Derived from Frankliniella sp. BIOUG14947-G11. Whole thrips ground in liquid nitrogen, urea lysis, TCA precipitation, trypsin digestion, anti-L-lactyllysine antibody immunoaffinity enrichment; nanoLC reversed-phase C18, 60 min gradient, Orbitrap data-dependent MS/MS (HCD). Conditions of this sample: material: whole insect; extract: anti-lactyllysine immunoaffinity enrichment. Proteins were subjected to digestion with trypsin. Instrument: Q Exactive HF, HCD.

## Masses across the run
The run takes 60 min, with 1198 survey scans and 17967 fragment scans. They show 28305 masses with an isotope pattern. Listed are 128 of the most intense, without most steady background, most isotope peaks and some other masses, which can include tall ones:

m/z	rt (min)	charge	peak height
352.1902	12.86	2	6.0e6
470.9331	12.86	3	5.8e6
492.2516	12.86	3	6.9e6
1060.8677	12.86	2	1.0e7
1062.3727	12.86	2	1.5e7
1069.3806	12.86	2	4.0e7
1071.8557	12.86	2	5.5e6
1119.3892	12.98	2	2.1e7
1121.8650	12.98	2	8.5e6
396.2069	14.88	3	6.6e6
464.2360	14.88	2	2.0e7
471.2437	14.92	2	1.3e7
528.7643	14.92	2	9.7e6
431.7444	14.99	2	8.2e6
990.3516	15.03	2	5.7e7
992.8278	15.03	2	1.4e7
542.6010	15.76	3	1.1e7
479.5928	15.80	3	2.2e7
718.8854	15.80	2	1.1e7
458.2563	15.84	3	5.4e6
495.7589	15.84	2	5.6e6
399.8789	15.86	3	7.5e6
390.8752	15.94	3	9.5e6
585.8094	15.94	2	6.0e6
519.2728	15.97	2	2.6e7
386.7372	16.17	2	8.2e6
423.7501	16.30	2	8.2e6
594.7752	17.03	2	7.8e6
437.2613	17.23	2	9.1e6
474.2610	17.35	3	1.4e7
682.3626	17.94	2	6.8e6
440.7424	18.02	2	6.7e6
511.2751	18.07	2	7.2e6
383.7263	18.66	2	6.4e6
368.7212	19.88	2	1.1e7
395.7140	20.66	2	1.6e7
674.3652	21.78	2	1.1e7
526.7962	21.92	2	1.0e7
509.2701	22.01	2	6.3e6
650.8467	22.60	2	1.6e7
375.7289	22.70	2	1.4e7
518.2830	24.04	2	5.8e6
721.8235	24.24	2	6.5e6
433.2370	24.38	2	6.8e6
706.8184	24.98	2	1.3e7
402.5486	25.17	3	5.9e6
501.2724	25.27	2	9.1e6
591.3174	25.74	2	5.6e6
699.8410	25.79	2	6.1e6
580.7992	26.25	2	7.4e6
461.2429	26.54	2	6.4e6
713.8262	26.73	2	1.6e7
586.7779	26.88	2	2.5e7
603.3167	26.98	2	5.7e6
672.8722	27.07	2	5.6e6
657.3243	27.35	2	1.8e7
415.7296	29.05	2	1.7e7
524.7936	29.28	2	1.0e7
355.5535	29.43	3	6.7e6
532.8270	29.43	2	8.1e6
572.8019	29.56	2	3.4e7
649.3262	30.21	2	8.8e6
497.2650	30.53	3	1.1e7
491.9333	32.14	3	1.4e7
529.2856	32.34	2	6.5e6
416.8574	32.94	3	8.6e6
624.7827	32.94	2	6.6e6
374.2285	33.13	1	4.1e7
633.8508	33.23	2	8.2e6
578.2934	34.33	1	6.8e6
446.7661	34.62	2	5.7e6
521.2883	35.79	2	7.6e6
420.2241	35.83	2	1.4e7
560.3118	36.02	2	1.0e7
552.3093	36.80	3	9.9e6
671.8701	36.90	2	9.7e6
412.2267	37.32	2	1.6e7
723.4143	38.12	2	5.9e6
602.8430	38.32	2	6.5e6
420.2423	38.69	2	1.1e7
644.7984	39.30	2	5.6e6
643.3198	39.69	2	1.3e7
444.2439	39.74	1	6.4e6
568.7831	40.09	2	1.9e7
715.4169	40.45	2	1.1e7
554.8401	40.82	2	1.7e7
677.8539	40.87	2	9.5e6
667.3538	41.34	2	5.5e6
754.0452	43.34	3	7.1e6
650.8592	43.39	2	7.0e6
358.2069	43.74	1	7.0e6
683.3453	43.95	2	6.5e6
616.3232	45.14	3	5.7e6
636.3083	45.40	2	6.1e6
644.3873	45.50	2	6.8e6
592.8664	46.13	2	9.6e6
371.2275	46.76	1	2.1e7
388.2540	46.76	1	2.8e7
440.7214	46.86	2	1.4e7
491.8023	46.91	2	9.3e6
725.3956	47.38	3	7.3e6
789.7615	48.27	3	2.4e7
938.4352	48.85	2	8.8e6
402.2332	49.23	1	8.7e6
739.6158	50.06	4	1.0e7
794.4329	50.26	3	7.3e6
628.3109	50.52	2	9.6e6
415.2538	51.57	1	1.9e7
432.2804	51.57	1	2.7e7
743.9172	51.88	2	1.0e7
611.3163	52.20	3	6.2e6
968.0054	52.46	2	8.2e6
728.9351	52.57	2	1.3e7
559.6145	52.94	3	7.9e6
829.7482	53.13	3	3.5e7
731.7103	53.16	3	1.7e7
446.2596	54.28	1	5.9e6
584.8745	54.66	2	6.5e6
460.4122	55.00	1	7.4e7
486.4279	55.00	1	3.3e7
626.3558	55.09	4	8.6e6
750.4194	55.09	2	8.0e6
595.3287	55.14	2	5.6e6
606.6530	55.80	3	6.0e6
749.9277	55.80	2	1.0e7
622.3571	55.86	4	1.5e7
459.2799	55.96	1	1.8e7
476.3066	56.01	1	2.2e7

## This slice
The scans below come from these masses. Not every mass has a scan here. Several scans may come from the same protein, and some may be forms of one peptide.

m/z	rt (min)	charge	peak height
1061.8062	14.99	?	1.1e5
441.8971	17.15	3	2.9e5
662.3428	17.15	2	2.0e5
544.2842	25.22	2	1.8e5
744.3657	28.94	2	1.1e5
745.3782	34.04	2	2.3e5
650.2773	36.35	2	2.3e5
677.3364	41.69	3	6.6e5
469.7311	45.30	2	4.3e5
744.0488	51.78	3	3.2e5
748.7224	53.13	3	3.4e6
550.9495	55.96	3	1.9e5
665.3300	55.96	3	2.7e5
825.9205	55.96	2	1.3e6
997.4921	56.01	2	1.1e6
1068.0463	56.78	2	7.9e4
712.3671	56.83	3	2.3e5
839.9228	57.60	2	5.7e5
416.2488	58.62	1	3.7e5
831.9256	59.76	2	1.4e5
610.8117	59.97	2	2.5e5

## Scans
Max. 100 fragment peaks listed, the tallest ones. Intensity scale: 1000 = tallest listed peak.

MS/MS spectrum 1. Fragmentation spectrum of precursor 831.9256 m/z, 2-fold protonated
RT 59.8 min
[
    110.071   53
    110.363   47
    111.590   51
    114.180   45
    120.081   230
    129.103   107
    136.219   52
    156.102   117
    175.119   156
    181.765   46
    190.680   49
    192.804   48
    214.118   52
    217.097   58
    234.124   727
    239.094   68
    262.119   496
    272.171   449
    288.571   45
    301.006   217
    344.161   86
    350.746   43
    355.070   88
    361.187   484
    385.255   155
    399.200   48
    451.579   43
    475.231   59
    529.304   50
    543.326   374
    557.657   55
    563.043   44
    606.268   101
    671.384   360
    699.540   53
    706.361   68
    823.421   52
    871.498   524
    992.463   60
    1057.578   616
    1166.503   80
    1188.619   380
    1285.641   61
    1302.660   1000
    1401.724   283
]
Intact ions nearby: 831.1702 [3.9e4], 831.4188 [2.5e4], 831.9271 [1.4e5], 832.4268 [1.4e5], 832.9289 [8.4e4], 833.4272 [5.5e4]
Sequences that fit: {"NFVNMWK[Lactyl]QGTLPR": "fairly confident, 90%"}
Protein: Allergen Cr-PI-like (LOC113204018, A0A6J1S6G5, Frankliniella occidentalis)
Fragment ions:
immonium F: 120.081
y1: 175.119
internal-VN: 214.118
a2: 234.124
b2: 262.119
y2: 272.171
b3-NH3: 344.161
b3: 361.187
y3: 385.255
b4: 475.231
y5: 543.326
b5: 606.268
y6: 671.384
y7: 871.498
b7: 992.463
y8: 1057.578
y9: 1188.619
y10-NH3: 1285.641
y10: 1302.660
y11: 1401.724

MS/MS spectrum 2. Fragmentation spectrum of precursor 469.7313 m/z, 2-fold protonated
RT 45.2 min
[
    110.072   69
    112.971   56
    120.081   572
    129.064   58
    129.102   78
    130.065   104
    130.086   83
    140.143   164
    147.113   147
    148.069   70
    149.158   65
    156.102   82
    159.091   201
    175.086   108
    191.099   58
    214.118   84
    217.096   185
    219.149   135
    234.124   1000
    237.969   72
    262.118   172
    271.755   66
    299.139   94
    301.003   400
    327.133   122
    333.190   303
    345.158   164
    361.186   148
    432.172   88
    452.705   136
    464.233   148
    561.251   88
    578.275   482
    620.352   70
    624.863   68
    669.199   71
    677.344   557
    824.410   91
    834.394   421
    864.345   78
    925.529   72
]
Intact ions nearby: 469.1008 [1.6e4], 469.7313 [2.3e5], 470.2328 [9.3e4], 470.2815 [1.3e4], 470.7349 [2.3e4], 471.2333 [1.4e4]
Against scan 1, this peptide measures about 724.39 Da lighter. Recurring here: that scan's b2 and b3. Moved by the same mass: scan 1's y7 to 147.113 (y1 here), y8 to 333.190 (y2 here), y9 to 464.233 (y3 here), y10 to 578.275 (y4 here), y11 to 677.344 (y5 here).
Sequences that fit: {"NFVNMWK": "confident, 99%"}
Protein: Allergen Cr-PI-like (LOC113204018, A0A6J1S6G5, Frankliniella occidentalis)
Fragment ions:
immonium F: 120.081
y1-H2O: 129.102
y1-NH3: 130.086
y1: 147.113
immonium W: 159.091
internal-VN: 214.118
a2: 234.124
b2: 262.118
y2: 333.190
internal-VNM: 345.158
b3: 361.186
internal-NMW: 432.172
y3: 464.233
y4-NH3: 561.251
y4: 578.275
y5: 677.344
y6: 824.410

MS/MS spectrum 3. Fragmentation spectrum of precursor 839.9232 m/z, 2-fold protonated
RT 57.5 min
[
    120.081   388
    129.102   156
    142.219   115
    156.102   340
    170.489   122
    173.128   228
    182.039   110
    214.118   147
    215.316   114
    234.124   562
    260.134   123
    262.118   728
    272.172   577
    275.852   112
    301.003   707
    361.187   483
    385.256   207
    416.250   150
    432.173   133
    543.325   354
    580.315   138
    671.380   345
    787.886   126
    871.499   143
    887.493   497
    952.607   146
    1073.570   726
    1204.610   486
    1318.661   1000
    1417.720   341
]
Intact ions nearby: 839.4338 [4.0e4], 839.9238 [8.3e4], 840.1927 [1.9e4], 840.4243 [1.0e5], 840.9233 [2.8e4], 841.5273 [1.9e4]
Compared with scan 1, this peptide measures about 16.00 Da heavier. Shared peaks include scan 1's b2, b3, y2, y3, y5, y6 and y7. Shifted by that mass: that scan's y8 to 1073.570, y9 to 1204.610, y10 to 1318.661, y11 to 1417.720.
Sequences that fit: {"NFVNMW[Oxidation]K[Lactyl]QGTLPR": "leaning, 80%", "NFVNM[Oxidation]WK[Lactyl]QGTLPR": "doubtful, 5%"}
The fragments leave the site open.
Protein: Allergen Cr-PI-like (LOC113204018, A0A6J1S6G5, Frankliniella occidentalis)
Fragment ions for the leading candidate:
immonium F: 120.081
internal-VN: 214.118
a2: 234.124
b2: 262.118
y2: 272.172
b3: 361.187
y3: 385.256
y5: 543.325
y6: 671.380
y7: 871.499
y8: 1073.570
y9: 1204.610
y10: 1318.661
y11: 1417.720

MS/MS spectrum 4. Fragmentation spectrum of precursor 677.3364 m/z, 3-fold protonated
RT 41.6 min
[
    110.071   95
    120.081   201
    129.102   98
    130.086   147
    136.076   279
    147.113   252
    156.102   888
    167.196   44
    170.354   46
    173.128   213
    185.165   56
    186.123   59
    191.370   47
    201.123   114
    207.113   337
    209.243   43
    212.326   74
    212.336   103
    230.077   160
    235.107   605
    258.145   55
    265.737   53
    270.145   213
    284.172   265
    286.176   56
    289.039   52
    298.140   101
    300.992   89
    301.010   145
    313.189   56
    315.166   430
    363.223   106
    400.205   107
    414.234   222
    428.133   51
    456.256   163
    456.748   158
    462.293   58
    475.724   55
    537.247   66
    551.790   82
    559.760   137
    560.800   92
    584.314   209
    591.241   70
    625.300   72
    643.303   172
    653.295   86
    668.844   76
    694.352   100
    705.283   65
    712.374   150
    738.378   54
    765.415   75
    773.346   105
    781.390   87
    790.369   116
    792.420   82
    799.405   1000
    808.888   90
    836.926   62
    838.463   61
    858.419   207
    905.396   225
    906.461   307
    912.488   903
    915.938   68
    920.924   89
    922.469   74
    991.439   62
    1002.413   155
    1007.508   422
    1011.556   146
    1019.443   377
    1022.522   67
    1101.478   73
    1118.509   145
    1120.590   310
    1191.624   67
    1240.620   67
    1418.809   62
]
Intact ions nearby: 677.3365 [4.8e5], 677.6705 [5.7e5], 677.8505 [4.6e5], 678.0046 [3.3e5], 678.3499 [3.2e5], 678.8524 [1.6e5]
Sequences that fit: {"K[Lactyl]NVNDFDNVLSQQTAHK": "doubtful, 30%"}
Protein: a variant or close relative of Allergen Cr-PI-like (LOC113204018, A0A6J1S6G5, Frankliniella occidentalis), if the peptide is right
Fragment ions:
immonium H: 110.071
immonium F: 120.081
y1-H2O: 129.102
y1-NH3: 130.086
y1: 147.113
a1: 173.128
internal-LS: 201.123
internal-ND: 230.077
y2: 284.172
b2-NH3: 298.140
b2: 315.166
y7²⁺: 400.205
b3: 414.234
y4: 456.256
y8²⁺: 456.748
b9²⁺: 559.760
y5: 584.314
b5-H2O: 625.300
b5: 643.303
y12²⁺: 694.352
y6: 712.374
b6-NH3: 773.346
y7-H2O: 781.390
b6: 790.369
y7: 799.405
y14²⁺: 808.888
y15²⁺: 858.419
b7: 905.396
y8: 912.488
b8-NH3: 1002.413
y9: 1011.556
b8: 1019.443
b9-NH3: 1101.478
b9: 1118.509
y11: 1240.620

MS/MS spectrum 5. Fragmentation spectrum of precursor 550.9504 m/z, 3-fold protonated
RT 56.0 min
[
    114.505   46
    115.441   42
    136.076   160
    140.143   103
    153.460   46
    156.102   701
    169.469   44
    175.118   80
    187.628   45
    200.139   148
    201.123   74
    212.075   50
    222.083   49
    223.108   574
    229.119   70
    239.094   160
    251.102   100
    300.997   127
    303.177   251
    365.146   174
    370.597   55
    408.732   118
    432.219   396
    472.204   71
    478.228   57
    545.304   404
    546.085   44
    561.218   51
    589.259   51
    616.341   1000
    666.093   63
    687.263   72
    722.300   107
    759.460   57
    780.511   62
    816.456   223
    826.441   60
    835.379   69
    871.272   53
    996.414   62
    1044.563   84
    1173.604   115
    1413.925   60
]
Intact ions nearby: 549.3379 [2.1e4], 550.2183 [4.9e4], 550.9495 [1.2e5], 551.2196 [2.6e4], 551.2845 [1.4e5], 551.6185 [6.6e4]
Sequences that fit: {"SYNIEDLK[Lactyl]AIEQR": "fairly confident, 90%"}
Protein: Allergen Cr-PI-like (LOC113204018, A0A6J1S6G5, Frankliniella occidentalis)
Fragment ions:
immonium Y: 136.076
y1: 175.118
internal-DL-CO: 201.123
a2: 223.108
internal-DL: 229.119
b2: 251.102
y2: 303.177
b3: 365.146
y6²⁺: 408.732
y3: 432.219
internal-NIED: 472.204
b4: 478.228
y4: 545.304
b5-H2O: 589.259
y5: 616.341
b6: 722.300
y6: 816.456
b7: 835.379
y8: 1044.563
y9: 1173.604

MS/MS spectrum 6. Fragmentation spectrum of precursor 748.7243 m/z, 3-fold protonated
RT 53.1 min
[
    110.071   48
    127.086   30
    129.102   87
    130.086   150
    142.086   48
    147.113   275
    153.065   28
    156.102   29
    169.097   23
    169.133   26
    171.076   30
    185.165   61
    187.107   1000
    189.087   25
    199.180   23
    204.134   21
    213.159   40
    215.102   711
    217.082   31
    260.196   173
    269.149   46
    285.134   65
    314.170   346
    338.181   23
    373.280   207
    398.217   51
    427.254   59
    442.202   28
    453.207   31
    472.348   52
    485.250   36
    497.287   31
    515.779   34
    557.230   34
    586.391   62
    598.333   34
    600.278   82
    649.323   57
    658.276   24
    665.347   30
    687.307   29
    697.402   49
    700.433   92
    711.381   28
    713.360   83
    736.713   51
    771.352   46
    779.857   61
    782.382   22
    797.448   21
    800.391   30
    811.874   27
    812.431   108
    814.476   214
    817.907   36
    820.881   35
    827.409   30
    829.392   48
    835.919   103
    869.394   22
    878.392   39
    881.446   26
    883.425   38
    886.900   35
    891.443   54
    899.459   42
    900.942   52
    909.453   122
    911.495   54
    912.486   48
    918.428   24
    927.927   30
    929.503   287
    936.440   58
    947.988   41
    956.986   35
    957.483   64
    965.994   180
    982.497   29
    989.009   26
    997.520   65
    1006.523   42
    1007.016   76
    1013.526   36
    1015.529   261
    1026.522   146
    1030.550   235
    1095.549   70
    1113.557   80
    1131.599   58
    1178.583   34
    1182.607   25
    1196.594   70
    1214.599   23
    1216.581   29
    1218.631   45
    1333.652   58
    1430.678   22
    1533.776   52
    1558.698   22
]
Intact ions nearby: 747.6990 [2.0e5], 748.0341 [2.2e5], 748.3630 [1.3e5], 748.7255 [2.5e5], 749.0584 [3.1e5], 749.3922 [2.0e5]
Sequences that fit: {"DVVIFHK[Lactyl]DSTTDNNNVLIK": "fairly confident, 90%"}
Protein: a variant or close relative of Allergen Cr-PI-like (LOC113204018, A0A6J1S6G5, Frankliniella occidentalis)
Fragment ions:
immonium H: 110.071
y1-H2O: 129.102
y1-NH3: 130.086
y1: 147.113
internal-ST-H2O: 171.076
internal-VI-CO: 185.165
a2: 187.107
internal-ST: 189.087
internal-VI: 213.159
b2: 215.102
internal-TD: 217.082
y2: 260.196
internal-FH: 285.134
b3: 314.170
internal-HK[Lactyl]: 338.181
y3: 373.280
internal-IFH: 398.217
b4: 427.254
internal-NNNV: 442.202
internal-HK[Lactyl]D: 453.207
y4: 472.348
internal-FHK[Lactyl]: 485.250
internal-VIFH: 497.287
y9²⁺: 515.779
y5: 586.391
internal-IFHK[Lactyl]: 598.333
internal-FHK[Lactyl]D: 600.278
b11-H2O²⁺: 649.323
y6: 700.433
b6: 711.381
y7-NH3: 797.448
y7: 814.476
b14-H2O²⁺: 820.881
y14-NH3²⁺: 827.409
y14²⁺: 835.919
b15-NH3²⁺: 878.392
b15²⁺: 886.900
y15-NH3²⁺: 900.942
y15²⁺: 909.453
b7: 911.495
b16-NH3²⁺: 927.927
y8: 929.503
b16²⁺: 936.440
y16-H2O²⁺: 956.986
y16-NH3²⁺: 957.483
y16²⁺: 965.994
y17-H2O²⁺: 1006.523
y17-NH3²⁺: 1007.016
y9-NH3: 1013.526
y17²⁺: 1015.529
b8: 1026.522
y9: 1030.550
b9-H2O: 1095.549
b9: 1113.557
y10: 1131.599
b10-H2O: 1196.594
b10: 1214.599
y11: 1218.631
y12: 1333.652
b12: 1430.678
y13: 1533.776

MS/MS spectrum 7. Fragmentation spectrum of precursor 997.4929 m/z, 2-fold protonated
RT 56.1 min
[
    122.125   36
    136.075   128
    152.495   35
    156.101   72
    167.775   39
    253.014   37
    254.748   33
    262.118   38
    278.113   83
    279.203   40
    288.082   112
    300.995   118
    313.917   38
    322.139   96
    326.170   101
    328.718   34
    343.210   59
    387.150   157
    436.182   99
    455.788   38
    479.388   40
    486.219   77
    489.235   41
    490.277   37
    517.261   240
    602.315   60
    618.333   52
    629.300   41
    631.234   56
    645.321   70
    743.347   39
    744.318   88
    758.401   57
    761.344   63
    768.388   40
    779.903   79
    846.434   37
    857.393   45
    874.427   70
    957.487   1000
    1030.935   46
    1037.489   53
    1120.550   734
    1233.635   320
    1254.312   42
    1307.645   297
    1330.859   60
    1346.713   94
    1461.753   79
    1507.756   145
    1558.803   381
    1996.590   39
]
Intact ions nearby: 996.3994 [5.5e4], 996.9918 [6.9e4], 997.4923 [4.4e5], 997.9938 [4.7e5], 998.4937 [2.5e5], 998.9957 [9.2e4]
Sequences that fit: {"TGYNPDLLYPNGAQFPAR": "confident, 99%"}
Protein: Allergen Cr-PI-like (LOC113204018, A0A6J1S6G5, Frankliniella occidentalis)
Fragment ions:
immonium Y: 136.075
internal-YN: 278.113
b3: 322.139
internal-PDL: 326.170
y3: 343.210
b4: 436.182
y4: 490.277
internal-PDLLY: 602.315
y5: 618.333
b6-NH3: 631.234
b7-NH3: 744.318
b7: 761.344
y14²⁺: 779.903
a8: 846.434
b8-NH3: 857.393
b8: 874.427
y9: 957.487
b9: 1037.489
y10: 1120.550
y11: 1233.635
y12: 1346.713
y13: 1461.753
y14: 1558.803

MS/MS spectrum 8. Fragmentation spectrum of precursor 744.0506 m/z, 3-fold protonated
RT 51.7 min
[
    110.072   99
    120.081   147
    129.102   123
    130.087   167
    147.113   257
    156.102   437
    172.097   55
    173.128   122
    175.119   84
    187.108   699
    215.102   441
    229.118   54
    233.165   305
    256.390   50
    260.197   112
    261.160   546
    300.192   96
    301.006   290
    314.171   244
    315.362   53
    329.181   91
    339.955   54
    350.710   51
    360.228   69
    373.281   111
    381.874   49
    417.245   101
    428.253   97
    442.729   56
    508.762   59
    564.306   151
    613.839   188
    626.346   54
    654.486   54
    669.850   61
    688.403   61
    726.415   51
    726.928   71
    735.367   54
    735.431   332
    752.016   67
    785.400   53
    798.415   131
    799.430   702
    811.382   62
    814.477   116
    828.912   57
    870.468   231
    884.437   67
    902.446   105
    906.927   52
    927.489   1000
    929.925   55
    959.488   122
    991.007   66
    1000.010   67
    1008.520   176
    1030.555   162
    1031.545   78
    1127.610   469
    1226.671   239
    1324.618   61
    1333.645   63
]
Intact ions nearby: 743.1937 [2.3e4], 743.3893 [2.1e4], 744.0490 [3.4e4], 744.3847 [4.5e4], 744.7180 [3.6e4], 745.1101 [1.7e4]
Compared with scan 6, this peptide measures about 14.02 Da lighter. The peaks in common include that scan's b2, b3, y1, y2, y3, y7 and y9. Shifted by that mass, divided by the ion's charge: scan 6's y14²⁺ to 828.912, y15²⁺ to 902.446, y17²⁺ to 1008.520.
Sequences that fit: {"DVVIFHK[Carboxymethyl]DSTTDNNNVLIK": "leaning, 70%"}
Protein: a variant or close relative of Allergen Cr-PI-like (LOC113204018, A0A6J1S6G5, Frankliniella occidentalis), if the peptide is right
Fragment ions:
immonium H: 110.072
immonium F: 120.081
y1-H2O: 129.102
y1-NH3: 130.087
y1: 147.113
a2: 187.108
b2: 215.102
y2: 260.197
b3: 314.171
internal-VIF: 360.228
y3: 373.281
y7: 814.477
y14²⁺: 828.912
y15²⁺: 902.446
y17-NH3²⁺: 1000.010
y17²⁺: 1008.520
y9: 1030.555

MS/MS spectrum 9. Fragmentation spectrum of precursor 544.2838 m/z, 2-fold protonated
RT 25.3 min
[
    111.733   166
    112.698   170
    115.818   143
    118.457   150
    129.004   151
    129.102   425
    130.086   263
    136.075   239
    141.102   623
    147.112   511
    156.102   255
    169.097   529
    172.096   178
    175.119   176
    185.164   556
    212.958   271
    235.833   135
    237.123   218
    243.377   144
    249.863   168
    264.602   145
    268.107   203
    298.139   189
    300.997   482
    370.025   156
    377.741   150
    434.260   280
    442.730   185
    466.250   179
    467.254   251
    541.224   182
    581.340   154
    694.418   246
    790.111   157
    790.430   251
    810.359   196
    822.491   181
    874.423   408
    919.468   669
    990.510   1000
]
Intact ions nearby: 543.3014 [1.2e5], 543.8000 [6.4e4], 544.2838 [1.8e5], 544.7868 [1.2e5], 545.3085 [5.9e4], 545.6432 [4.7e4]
Sequences that fit: {"PAEQDISSIK": "confident, 99%"}
Protein: Allergen Cr-PI-like (LOC113204018, A0A6J1S6G5, Frankliniella occidentalis)
Fragment ions:
y1-H2O: 129.102
y1-NH3: 130.086
a2: 141.102
y1: 147.112
b2: 169.097
b3: 298.139
y4: 434.260
b5: 541.224
y7: 790.430
b8-H2O: 810.359
y8: 919.468
y9: 990.510

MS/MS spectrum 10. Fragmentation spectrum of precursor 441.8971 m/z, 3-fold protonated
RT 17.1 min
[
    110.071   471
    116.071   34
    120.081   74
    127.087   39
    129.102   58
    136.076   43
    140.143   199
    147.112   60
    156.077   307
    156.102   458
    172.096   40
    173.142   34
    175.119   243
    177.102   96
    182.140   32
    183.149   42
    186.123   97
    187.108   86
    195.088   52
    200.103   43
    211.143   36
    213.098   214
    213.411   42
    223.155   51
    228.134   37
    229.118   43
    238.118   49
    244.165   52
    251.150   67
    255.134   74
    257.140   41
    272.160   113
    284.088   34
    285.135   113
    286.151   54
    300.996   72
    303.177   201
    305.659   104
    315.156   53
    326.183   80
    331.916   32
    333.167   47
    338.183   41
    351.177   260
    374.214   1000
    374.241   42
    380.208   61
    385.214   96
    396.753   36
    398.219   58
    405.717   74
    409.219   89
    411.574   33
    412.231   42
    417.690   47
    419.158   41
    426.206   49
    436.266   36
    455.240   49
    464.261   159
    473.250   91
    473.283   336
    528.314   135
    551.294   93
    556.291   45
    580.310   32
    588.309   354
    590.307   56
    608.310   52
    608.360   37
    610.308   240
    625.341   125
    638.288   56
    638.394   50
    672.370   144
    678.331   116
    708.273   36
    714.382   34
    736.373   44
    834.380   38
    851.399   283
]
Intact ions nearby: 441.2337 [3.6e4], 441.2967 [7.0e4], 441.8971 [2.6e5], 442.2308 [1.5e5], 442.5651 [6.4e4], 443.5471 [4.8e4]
Sequences that fit: {"NVHISGQDVAQR": "confident, 99%"}
Protein: Allergen Cr-PI-like (LOC113204018, A0A6J1S6G5, Frankliniella occidentalis)
Fragment ions:
immonium H: 110.071
y1: 175.119
a2: 186.123
internal-AQ: 200.103
internal-HI-CO: 223.155
internal-HI: 251.150
y2-NH3: 286.151
y2: 303.177
b3-H2O: 333.167
internal-HIS: 338.183
b3: 351.177
y3: 374.214
b8-NH3²⁺: 417.690
b8²⁺: 426.206
a4: 436.266
b4: 464.261
y4: 473.283
b5: 551.294
y5: 588.309
b6-H2O: 590.307
b6: 608.310
b7: 736.373
b8-NH3: 834.380
b8: 851.399

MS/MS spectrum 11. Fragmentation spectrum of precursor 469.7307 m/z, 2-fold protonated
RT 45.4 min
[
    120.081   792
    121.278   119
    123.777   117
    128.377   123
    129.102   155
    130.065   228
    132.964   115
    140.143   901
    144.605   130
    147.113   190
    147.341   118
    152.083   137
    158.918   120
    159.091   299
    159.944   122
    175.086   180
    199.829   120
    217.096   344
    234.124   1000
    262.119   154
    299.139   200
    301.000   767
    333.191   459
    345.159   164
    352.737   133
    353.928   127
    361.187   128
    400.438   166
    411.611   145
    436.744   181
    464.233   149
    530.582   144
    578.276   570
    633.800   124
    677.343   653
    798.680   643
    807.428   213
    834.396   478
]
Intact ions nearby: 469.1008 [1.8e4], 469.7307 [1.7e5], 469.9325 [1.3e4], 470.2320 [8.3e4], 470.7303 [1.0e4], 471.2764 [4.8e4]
The same precursor as scan 2 and at about the same time. Shared peaks include that scan's b2, b3, y1, y2, y3, y4 and y5.
Sequences that fit: {"NFVNMWK": "confident, 99%"}
Protein: Allergen Cr-PI-like (LOC113204018, A0A6J1S6G5, Frankliniella occidentalis)
Fragment ions:
immonium F: 120.081
y1-H2O: 129.102
y1: 147.113
immonium W: 159.091
a2: 234.124
b2: 262.119
y2: 333.191
internal-VNM: 345.159
b3: 361.187
y3: 464.233
y4: 578.276
y5: 677.343

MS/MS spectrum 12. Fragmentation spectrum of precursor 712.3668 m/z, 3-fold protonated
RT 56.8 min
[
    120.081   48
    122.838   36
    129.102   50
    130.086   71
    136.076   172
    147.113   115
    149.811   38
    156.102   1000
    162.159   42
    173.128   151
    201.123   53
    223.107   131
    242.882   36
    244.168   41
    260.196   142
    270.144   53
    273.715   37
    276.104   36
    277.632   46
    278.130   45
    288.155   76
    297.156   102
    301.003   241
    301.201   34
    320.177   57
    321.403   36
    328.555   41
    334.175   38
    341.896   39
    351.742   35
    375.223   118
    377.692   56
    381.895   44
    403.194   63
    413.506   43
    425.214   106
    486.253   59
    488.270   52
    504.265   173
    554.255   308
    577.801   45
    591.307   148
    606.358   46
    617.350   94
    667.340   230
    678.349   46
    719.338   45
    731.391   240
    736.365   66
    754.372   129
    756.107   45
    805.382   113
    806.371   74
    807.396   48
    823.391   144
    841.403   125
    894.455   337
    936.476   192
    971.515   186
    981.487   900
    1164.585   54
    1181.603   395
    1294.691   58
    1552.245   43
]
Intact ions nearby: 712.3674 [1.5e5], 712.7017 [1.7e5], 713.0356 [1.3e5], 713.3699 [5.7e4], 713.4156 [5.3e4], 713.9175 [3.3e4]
Sequences that fit: {"PAQQEISSIK[Lactyl]SYNIEDLK": "fairly confident, 90%"}
Protein: a variant or close relative of Allergen Cr-PI-like (LOC113204018, A0A6J1S6G5, Frankliniella occidentalis)
Fragment ions:
y1-H2O: 129.102
y1-NH3: 130.086
immonium Y: 136.076
y1: 147.113
internal-IS-CO: 173.128
internal-IS: 201.123
y2: 260.196
internal-K[Lactyl]S-H2O: 270.144
internal-K[Lactyl]S: 288.155
b3: 297.156
y3: 375.223
b4: 425.214
y4-H2O: 486.253
internal-SSIK[Lactyl]: 488.270
y4: 504.265
b5: 554.255
b10²⁺: 577.801
y9²⁺: 591.307
y5: 617.350
b6: 667.340
y6: 731.391
b7-H2O: 736.365
b7: 754.372
b8-H2O: 823.391
b8: 841.403
y7: 894.455
b9-H2O: 936.476
y8: 981.487
y9-NH3: 1164.585
y9: 1181.603
y10: 1294.691

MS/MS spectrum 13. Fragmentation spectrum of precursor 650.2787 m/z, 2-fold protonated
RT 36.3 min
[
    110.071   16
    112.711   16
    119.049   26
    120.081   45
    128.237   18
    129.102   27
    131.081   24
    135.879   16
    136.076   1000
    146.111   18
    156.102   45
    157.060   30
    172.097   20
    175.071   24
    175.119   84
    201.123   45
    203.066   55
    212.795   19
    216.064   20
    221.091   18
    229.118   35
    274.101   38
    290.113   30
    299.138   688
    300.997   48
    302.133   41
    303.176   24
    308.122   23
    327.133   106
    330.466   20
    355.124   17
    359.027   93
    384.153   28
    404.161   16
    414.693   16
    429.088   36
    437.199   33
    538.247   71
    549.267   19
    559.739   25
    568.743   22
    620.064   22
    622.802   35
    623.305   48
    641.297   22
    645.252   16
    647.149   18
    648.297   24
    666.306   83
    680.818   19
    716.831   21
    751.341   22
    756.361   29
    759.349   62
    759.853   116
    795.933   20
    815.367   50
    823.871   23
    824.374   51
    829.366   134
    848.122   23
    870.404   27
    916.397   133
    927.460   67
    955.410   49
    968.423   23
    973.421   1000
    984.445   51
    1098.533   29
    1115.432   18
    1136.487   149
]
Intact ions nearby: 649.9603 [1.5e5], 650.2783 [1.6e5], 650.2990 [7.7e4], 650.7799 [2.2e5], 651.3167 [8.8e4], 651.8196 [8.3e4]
Sequences that fit: {"YYGSYQTMMR": "confident, 99%"}
Protein: a variant or close relative of Allergen Cr-PI-like (LOC113204018, A0A6J1S6G5, Frankliniella occidentalis)
Fragment ions:
immonium Y: 136.076
y1: 175.119
internal-YG: 221.091
internal-YGS-H2O: 290.113
a2: 299.138
internal-YGS: 308.122
b2: 327.133
b3: 384.153
y3: 437.199
y4: 538.247
y9-H2O²⁺: 559.739
y9²⁺: 568.743
y5-H2O: 648.297
y5: 666.306
y6: 829.366
y7: 916.397
y8-H2O: 955.410
y8: 973.421
y9: 1136.487

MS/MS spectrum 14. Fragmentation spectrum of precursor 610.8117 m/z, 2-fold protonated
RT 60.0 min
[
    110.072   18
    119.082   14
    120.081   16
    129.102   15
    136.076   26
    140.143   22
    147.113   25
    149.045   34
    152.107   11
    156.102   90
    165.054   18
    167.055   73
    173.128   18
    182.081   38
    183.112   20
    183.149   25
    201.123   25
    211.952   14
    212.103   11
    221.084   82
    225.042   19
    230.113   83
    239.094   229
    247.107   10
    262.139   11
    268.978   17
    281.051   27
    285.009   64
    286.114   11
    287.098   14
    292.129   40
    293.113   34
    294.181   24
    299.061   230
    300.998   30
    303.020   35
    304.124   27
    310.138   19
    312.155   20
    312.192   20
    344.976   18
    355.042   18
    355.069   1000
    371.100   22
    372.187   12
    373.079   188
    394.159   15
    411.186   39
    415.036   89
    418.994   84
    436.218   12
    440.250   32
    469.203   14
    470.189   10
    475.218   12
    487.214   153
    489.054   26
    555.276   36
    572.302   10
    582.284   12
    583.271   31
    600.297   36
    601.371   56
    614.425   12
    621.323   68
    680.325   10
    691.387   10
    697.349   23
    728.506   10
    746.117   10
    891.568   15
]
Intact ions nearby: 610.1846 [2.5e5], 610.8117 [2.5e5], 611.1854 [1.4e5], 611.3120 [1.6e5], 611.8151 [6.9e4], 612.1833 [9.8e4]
Sequences that fit: {"DGNK[Lactyl]IPITQY": "tentative, 40%"}
Protein: a variant or close relative of Allergen Cr-PI-like (LOC113204018, A0A6J1S6G5, Frankliniella occidentalis), if the peptide is right
Fragment ions:
immonium Y: 136.076
y1: 182.081
b3: 287.098
y2-H2O: 292.129
y2-NH3: 293.113
y2: 310.138
y3-NH3: 394.159
y3: 411.186
b4-H2O: 469.203
b4-NH3: 470.189
b4: 487.214
a5: 572.302
b5-H2O: 582.284
b5-NH3: 583.271
b5: 600.297
y5: 621.323
b6-NH3: 680.325
b6: 697.349

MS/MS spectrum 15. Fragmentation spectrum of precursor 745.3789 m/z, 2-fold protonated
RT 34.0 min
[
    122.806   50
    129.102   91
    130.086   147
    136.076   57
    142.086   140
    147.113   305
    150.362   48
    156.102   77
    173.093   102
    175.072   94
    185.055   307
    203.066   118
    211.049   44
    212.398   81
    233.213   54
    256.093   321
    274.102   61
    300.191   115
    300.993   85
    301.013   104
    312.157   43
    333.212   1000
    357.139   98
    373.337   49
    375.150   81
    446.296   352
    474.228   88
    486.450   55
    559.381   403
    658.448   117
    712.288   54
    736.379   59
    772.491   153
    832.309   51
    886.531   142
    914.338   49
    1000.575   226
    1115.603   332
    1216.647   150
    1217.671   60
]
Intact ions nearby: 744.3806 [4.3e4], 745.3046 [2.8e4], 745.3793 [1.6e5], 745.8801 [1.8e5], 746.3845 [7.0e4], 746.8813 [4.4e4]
Sequences that fit: {"DSATDNNNVLIK[Carboxymethyl]K": "leaning, 75%"}
Protein: a variant or close relative of Allergen Cr-PI-like (LOC113204018, A0A6J1S6G5, Frankliniella occidentalis), if the peptide is right
Fragment ions:
y1-H2O: 129.102
y1-NH3: 130.086
y1: 147.113
internal-AT: 173.093
a2: 175.072
b2-H2O: 185.055
b2: 203.066
b3-H2O: 256.093
b3: 274.102
internal-IK[Carboxymethyl]: 300.191
y2: 333.212
b4-H2O: 357.139
b4: 375.150
y3: 446.296
y4: 559.381
y5: 658.448
y6: 772.491
b8: 832.309
y7: 886.531
y8: 1000.575
y9: 1115.603
y10: 1216.647

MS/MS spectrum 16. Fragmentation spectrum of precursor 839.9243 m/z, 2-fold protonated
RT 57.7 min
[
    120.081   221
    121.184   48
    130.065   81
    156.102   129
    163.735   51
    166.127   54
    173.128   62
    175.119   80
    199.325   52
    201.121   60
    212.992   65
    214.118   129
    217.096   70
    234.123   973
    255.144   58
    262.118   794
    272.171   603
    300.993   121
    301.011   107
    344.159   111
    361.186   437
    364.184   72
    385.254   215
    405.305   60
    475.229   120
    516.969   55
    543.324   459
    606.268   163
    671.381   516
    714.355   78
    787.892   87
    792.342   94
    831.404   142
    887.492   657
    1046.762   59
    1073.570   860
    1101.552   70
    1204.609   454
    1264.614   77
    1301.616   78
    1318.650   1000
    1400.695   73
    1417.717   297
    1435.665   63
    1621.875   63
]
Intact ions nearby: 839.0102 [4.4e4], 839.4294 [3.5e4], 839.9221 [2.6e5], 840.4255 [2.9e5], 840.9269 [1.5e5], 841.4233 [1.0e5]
Relative to scan 1, the neutral mass is about 16.00 Da heavier. Shared peaks include scan 1's b3, b4, b5, y1, y2, y3, y5 and y6. Shifted by that mass: scan 1's y8 to 1073.570, y9 to 1204.609, y10 to 1318.650, y11 to 1417.717.
Sequences that fit: {"NFVNMW[Oxidation]K[Lactyl]QGTLPR": "fairly confident, 90%"}
Protein: Allergen Cr-PI-like (LOC113204018, A0A6J1S6G5, Frankliniella occidentalis)
Fragment ions:
immonium F: 120.081
y1: 175.119
internal-VN: 214.118
a2: 234.123
y2-NH3: 255.144
b2: 262.118
y2: 272.171
b3-NH3: 344.159
b3: 361.186
y3: 385.254
b4: 475.229
y5: 543.324
b5: 606.268
y6: 671.381
p-NH3²⁺: 831.404
y8: 1073.570
y9: 1204.609
y10-NH3: 1301.616
y10: 1318.650
y11-NH3: 1400.695
y11: 1417.717

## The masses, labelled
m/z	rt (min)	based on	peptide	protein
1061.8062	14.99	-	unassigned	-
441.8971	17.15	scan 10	NVHISGQDVAQR	Allergen Cr-PI-like (A0A6J1S6G5)
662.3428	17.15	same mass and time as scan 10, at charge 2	NVHISGQDVAQR	Allergen Cr-PI-like (A0A6J1S6G5)
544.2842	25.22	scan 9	PAEQDISSIK	Allergen Cr-PI-like (A0A6J1S6G5)
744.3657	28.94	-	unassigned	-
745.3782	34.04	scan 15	DSATDNNNVLIK[Carboxymethyl]K (uncertain)	a variant or close relative of Allergen Cr-PI-like (A0A6J1S6G5), if the peptide is right
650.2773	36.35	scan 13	YYGSYQTMMR	a variant or close relative of Allergen Cr-PI-like (A0A6J1S6G5)
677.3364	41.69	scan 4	K[Lactyl]NVNDFDNVLSQQTAHK (only a guess)	a variant or close relative of Allergen Cr-PI-like (A0A6J1S6G5), if the peptide is right
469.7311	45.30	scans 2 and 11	NFVNMWK	Allergen Cr-PI-like (A0A6J1S6G5)
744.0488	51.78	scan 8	DVVIFHK[Carboxymethyl]DSTTDNNNVLIK (uncertain)	a variant or close relative of Allergen Cr-PI-like (A0A6J1S6G5), if the peptide is right
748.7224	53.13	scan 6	DVVIFHK[Lactyl]DSTTDNNNVLIK	a variant or close relative of Allergen Cr-PI-like (A0A6J1S6G5)
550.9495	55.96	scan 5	SYNIEDLK[Lactyl]AIEQR	Allergen Cr-PI-like (A0A6J1S6G5)
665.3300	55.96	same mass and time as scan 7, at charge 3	TGYNPDLLYPNGAQFPAR	Allergen Cr-PI-like (A0A6J1S6G5)
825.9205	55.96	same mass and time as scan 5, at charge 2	SYNIEDLK[Lactyl]AIEQR	Allergen Cr-PI-like (A0A6J1S6G5)
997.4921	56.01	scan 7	TGYNPDLLYPNGAQFPAR	Allergen Cr-PI-like (A0A6J1S6G5)
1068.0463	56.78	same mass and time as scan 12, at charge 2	PAQQEISSIK[Lactyl]SYNIEDLK	a variant or close relative of Allergen Cr-PI-like (A0A6J1S6G5)
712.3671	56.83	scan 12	PAQQEISSIK[Lactyl]SYNIEDLK	a variant or close relative of Allergen Cr-PI-like (A0A6J1S6G5)
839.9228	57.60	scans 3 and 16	NFVNMW[Oxidation]K[Lactyl]QGTLPR	Allergen Cr-PI-like (A0A6J1S6G5)
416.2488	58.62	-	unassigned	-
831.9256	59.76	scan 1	NFVNMWK[Lactyl]QGTLPR	Allergen Cr-PI-like (A0A6J1S6G5)
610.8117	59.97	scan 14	DGNK[Lactyl]IPITQY (only a guess)	a variant or close relative of Allergen Cr-PI-like (A0A6J1S6G5), if the peptide is right

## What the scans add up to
- Scans 1, 2, 3, 5, 6, 7, 9, 10, 11, 12, 13 and 16: 9 peptides of Allergen Cr-PI-like (LOC113204018, A0A6J1S6G5, Frankliniella occidentalis) or of its close relatives. Scans 4, 8, 14 and 15 may belong here too.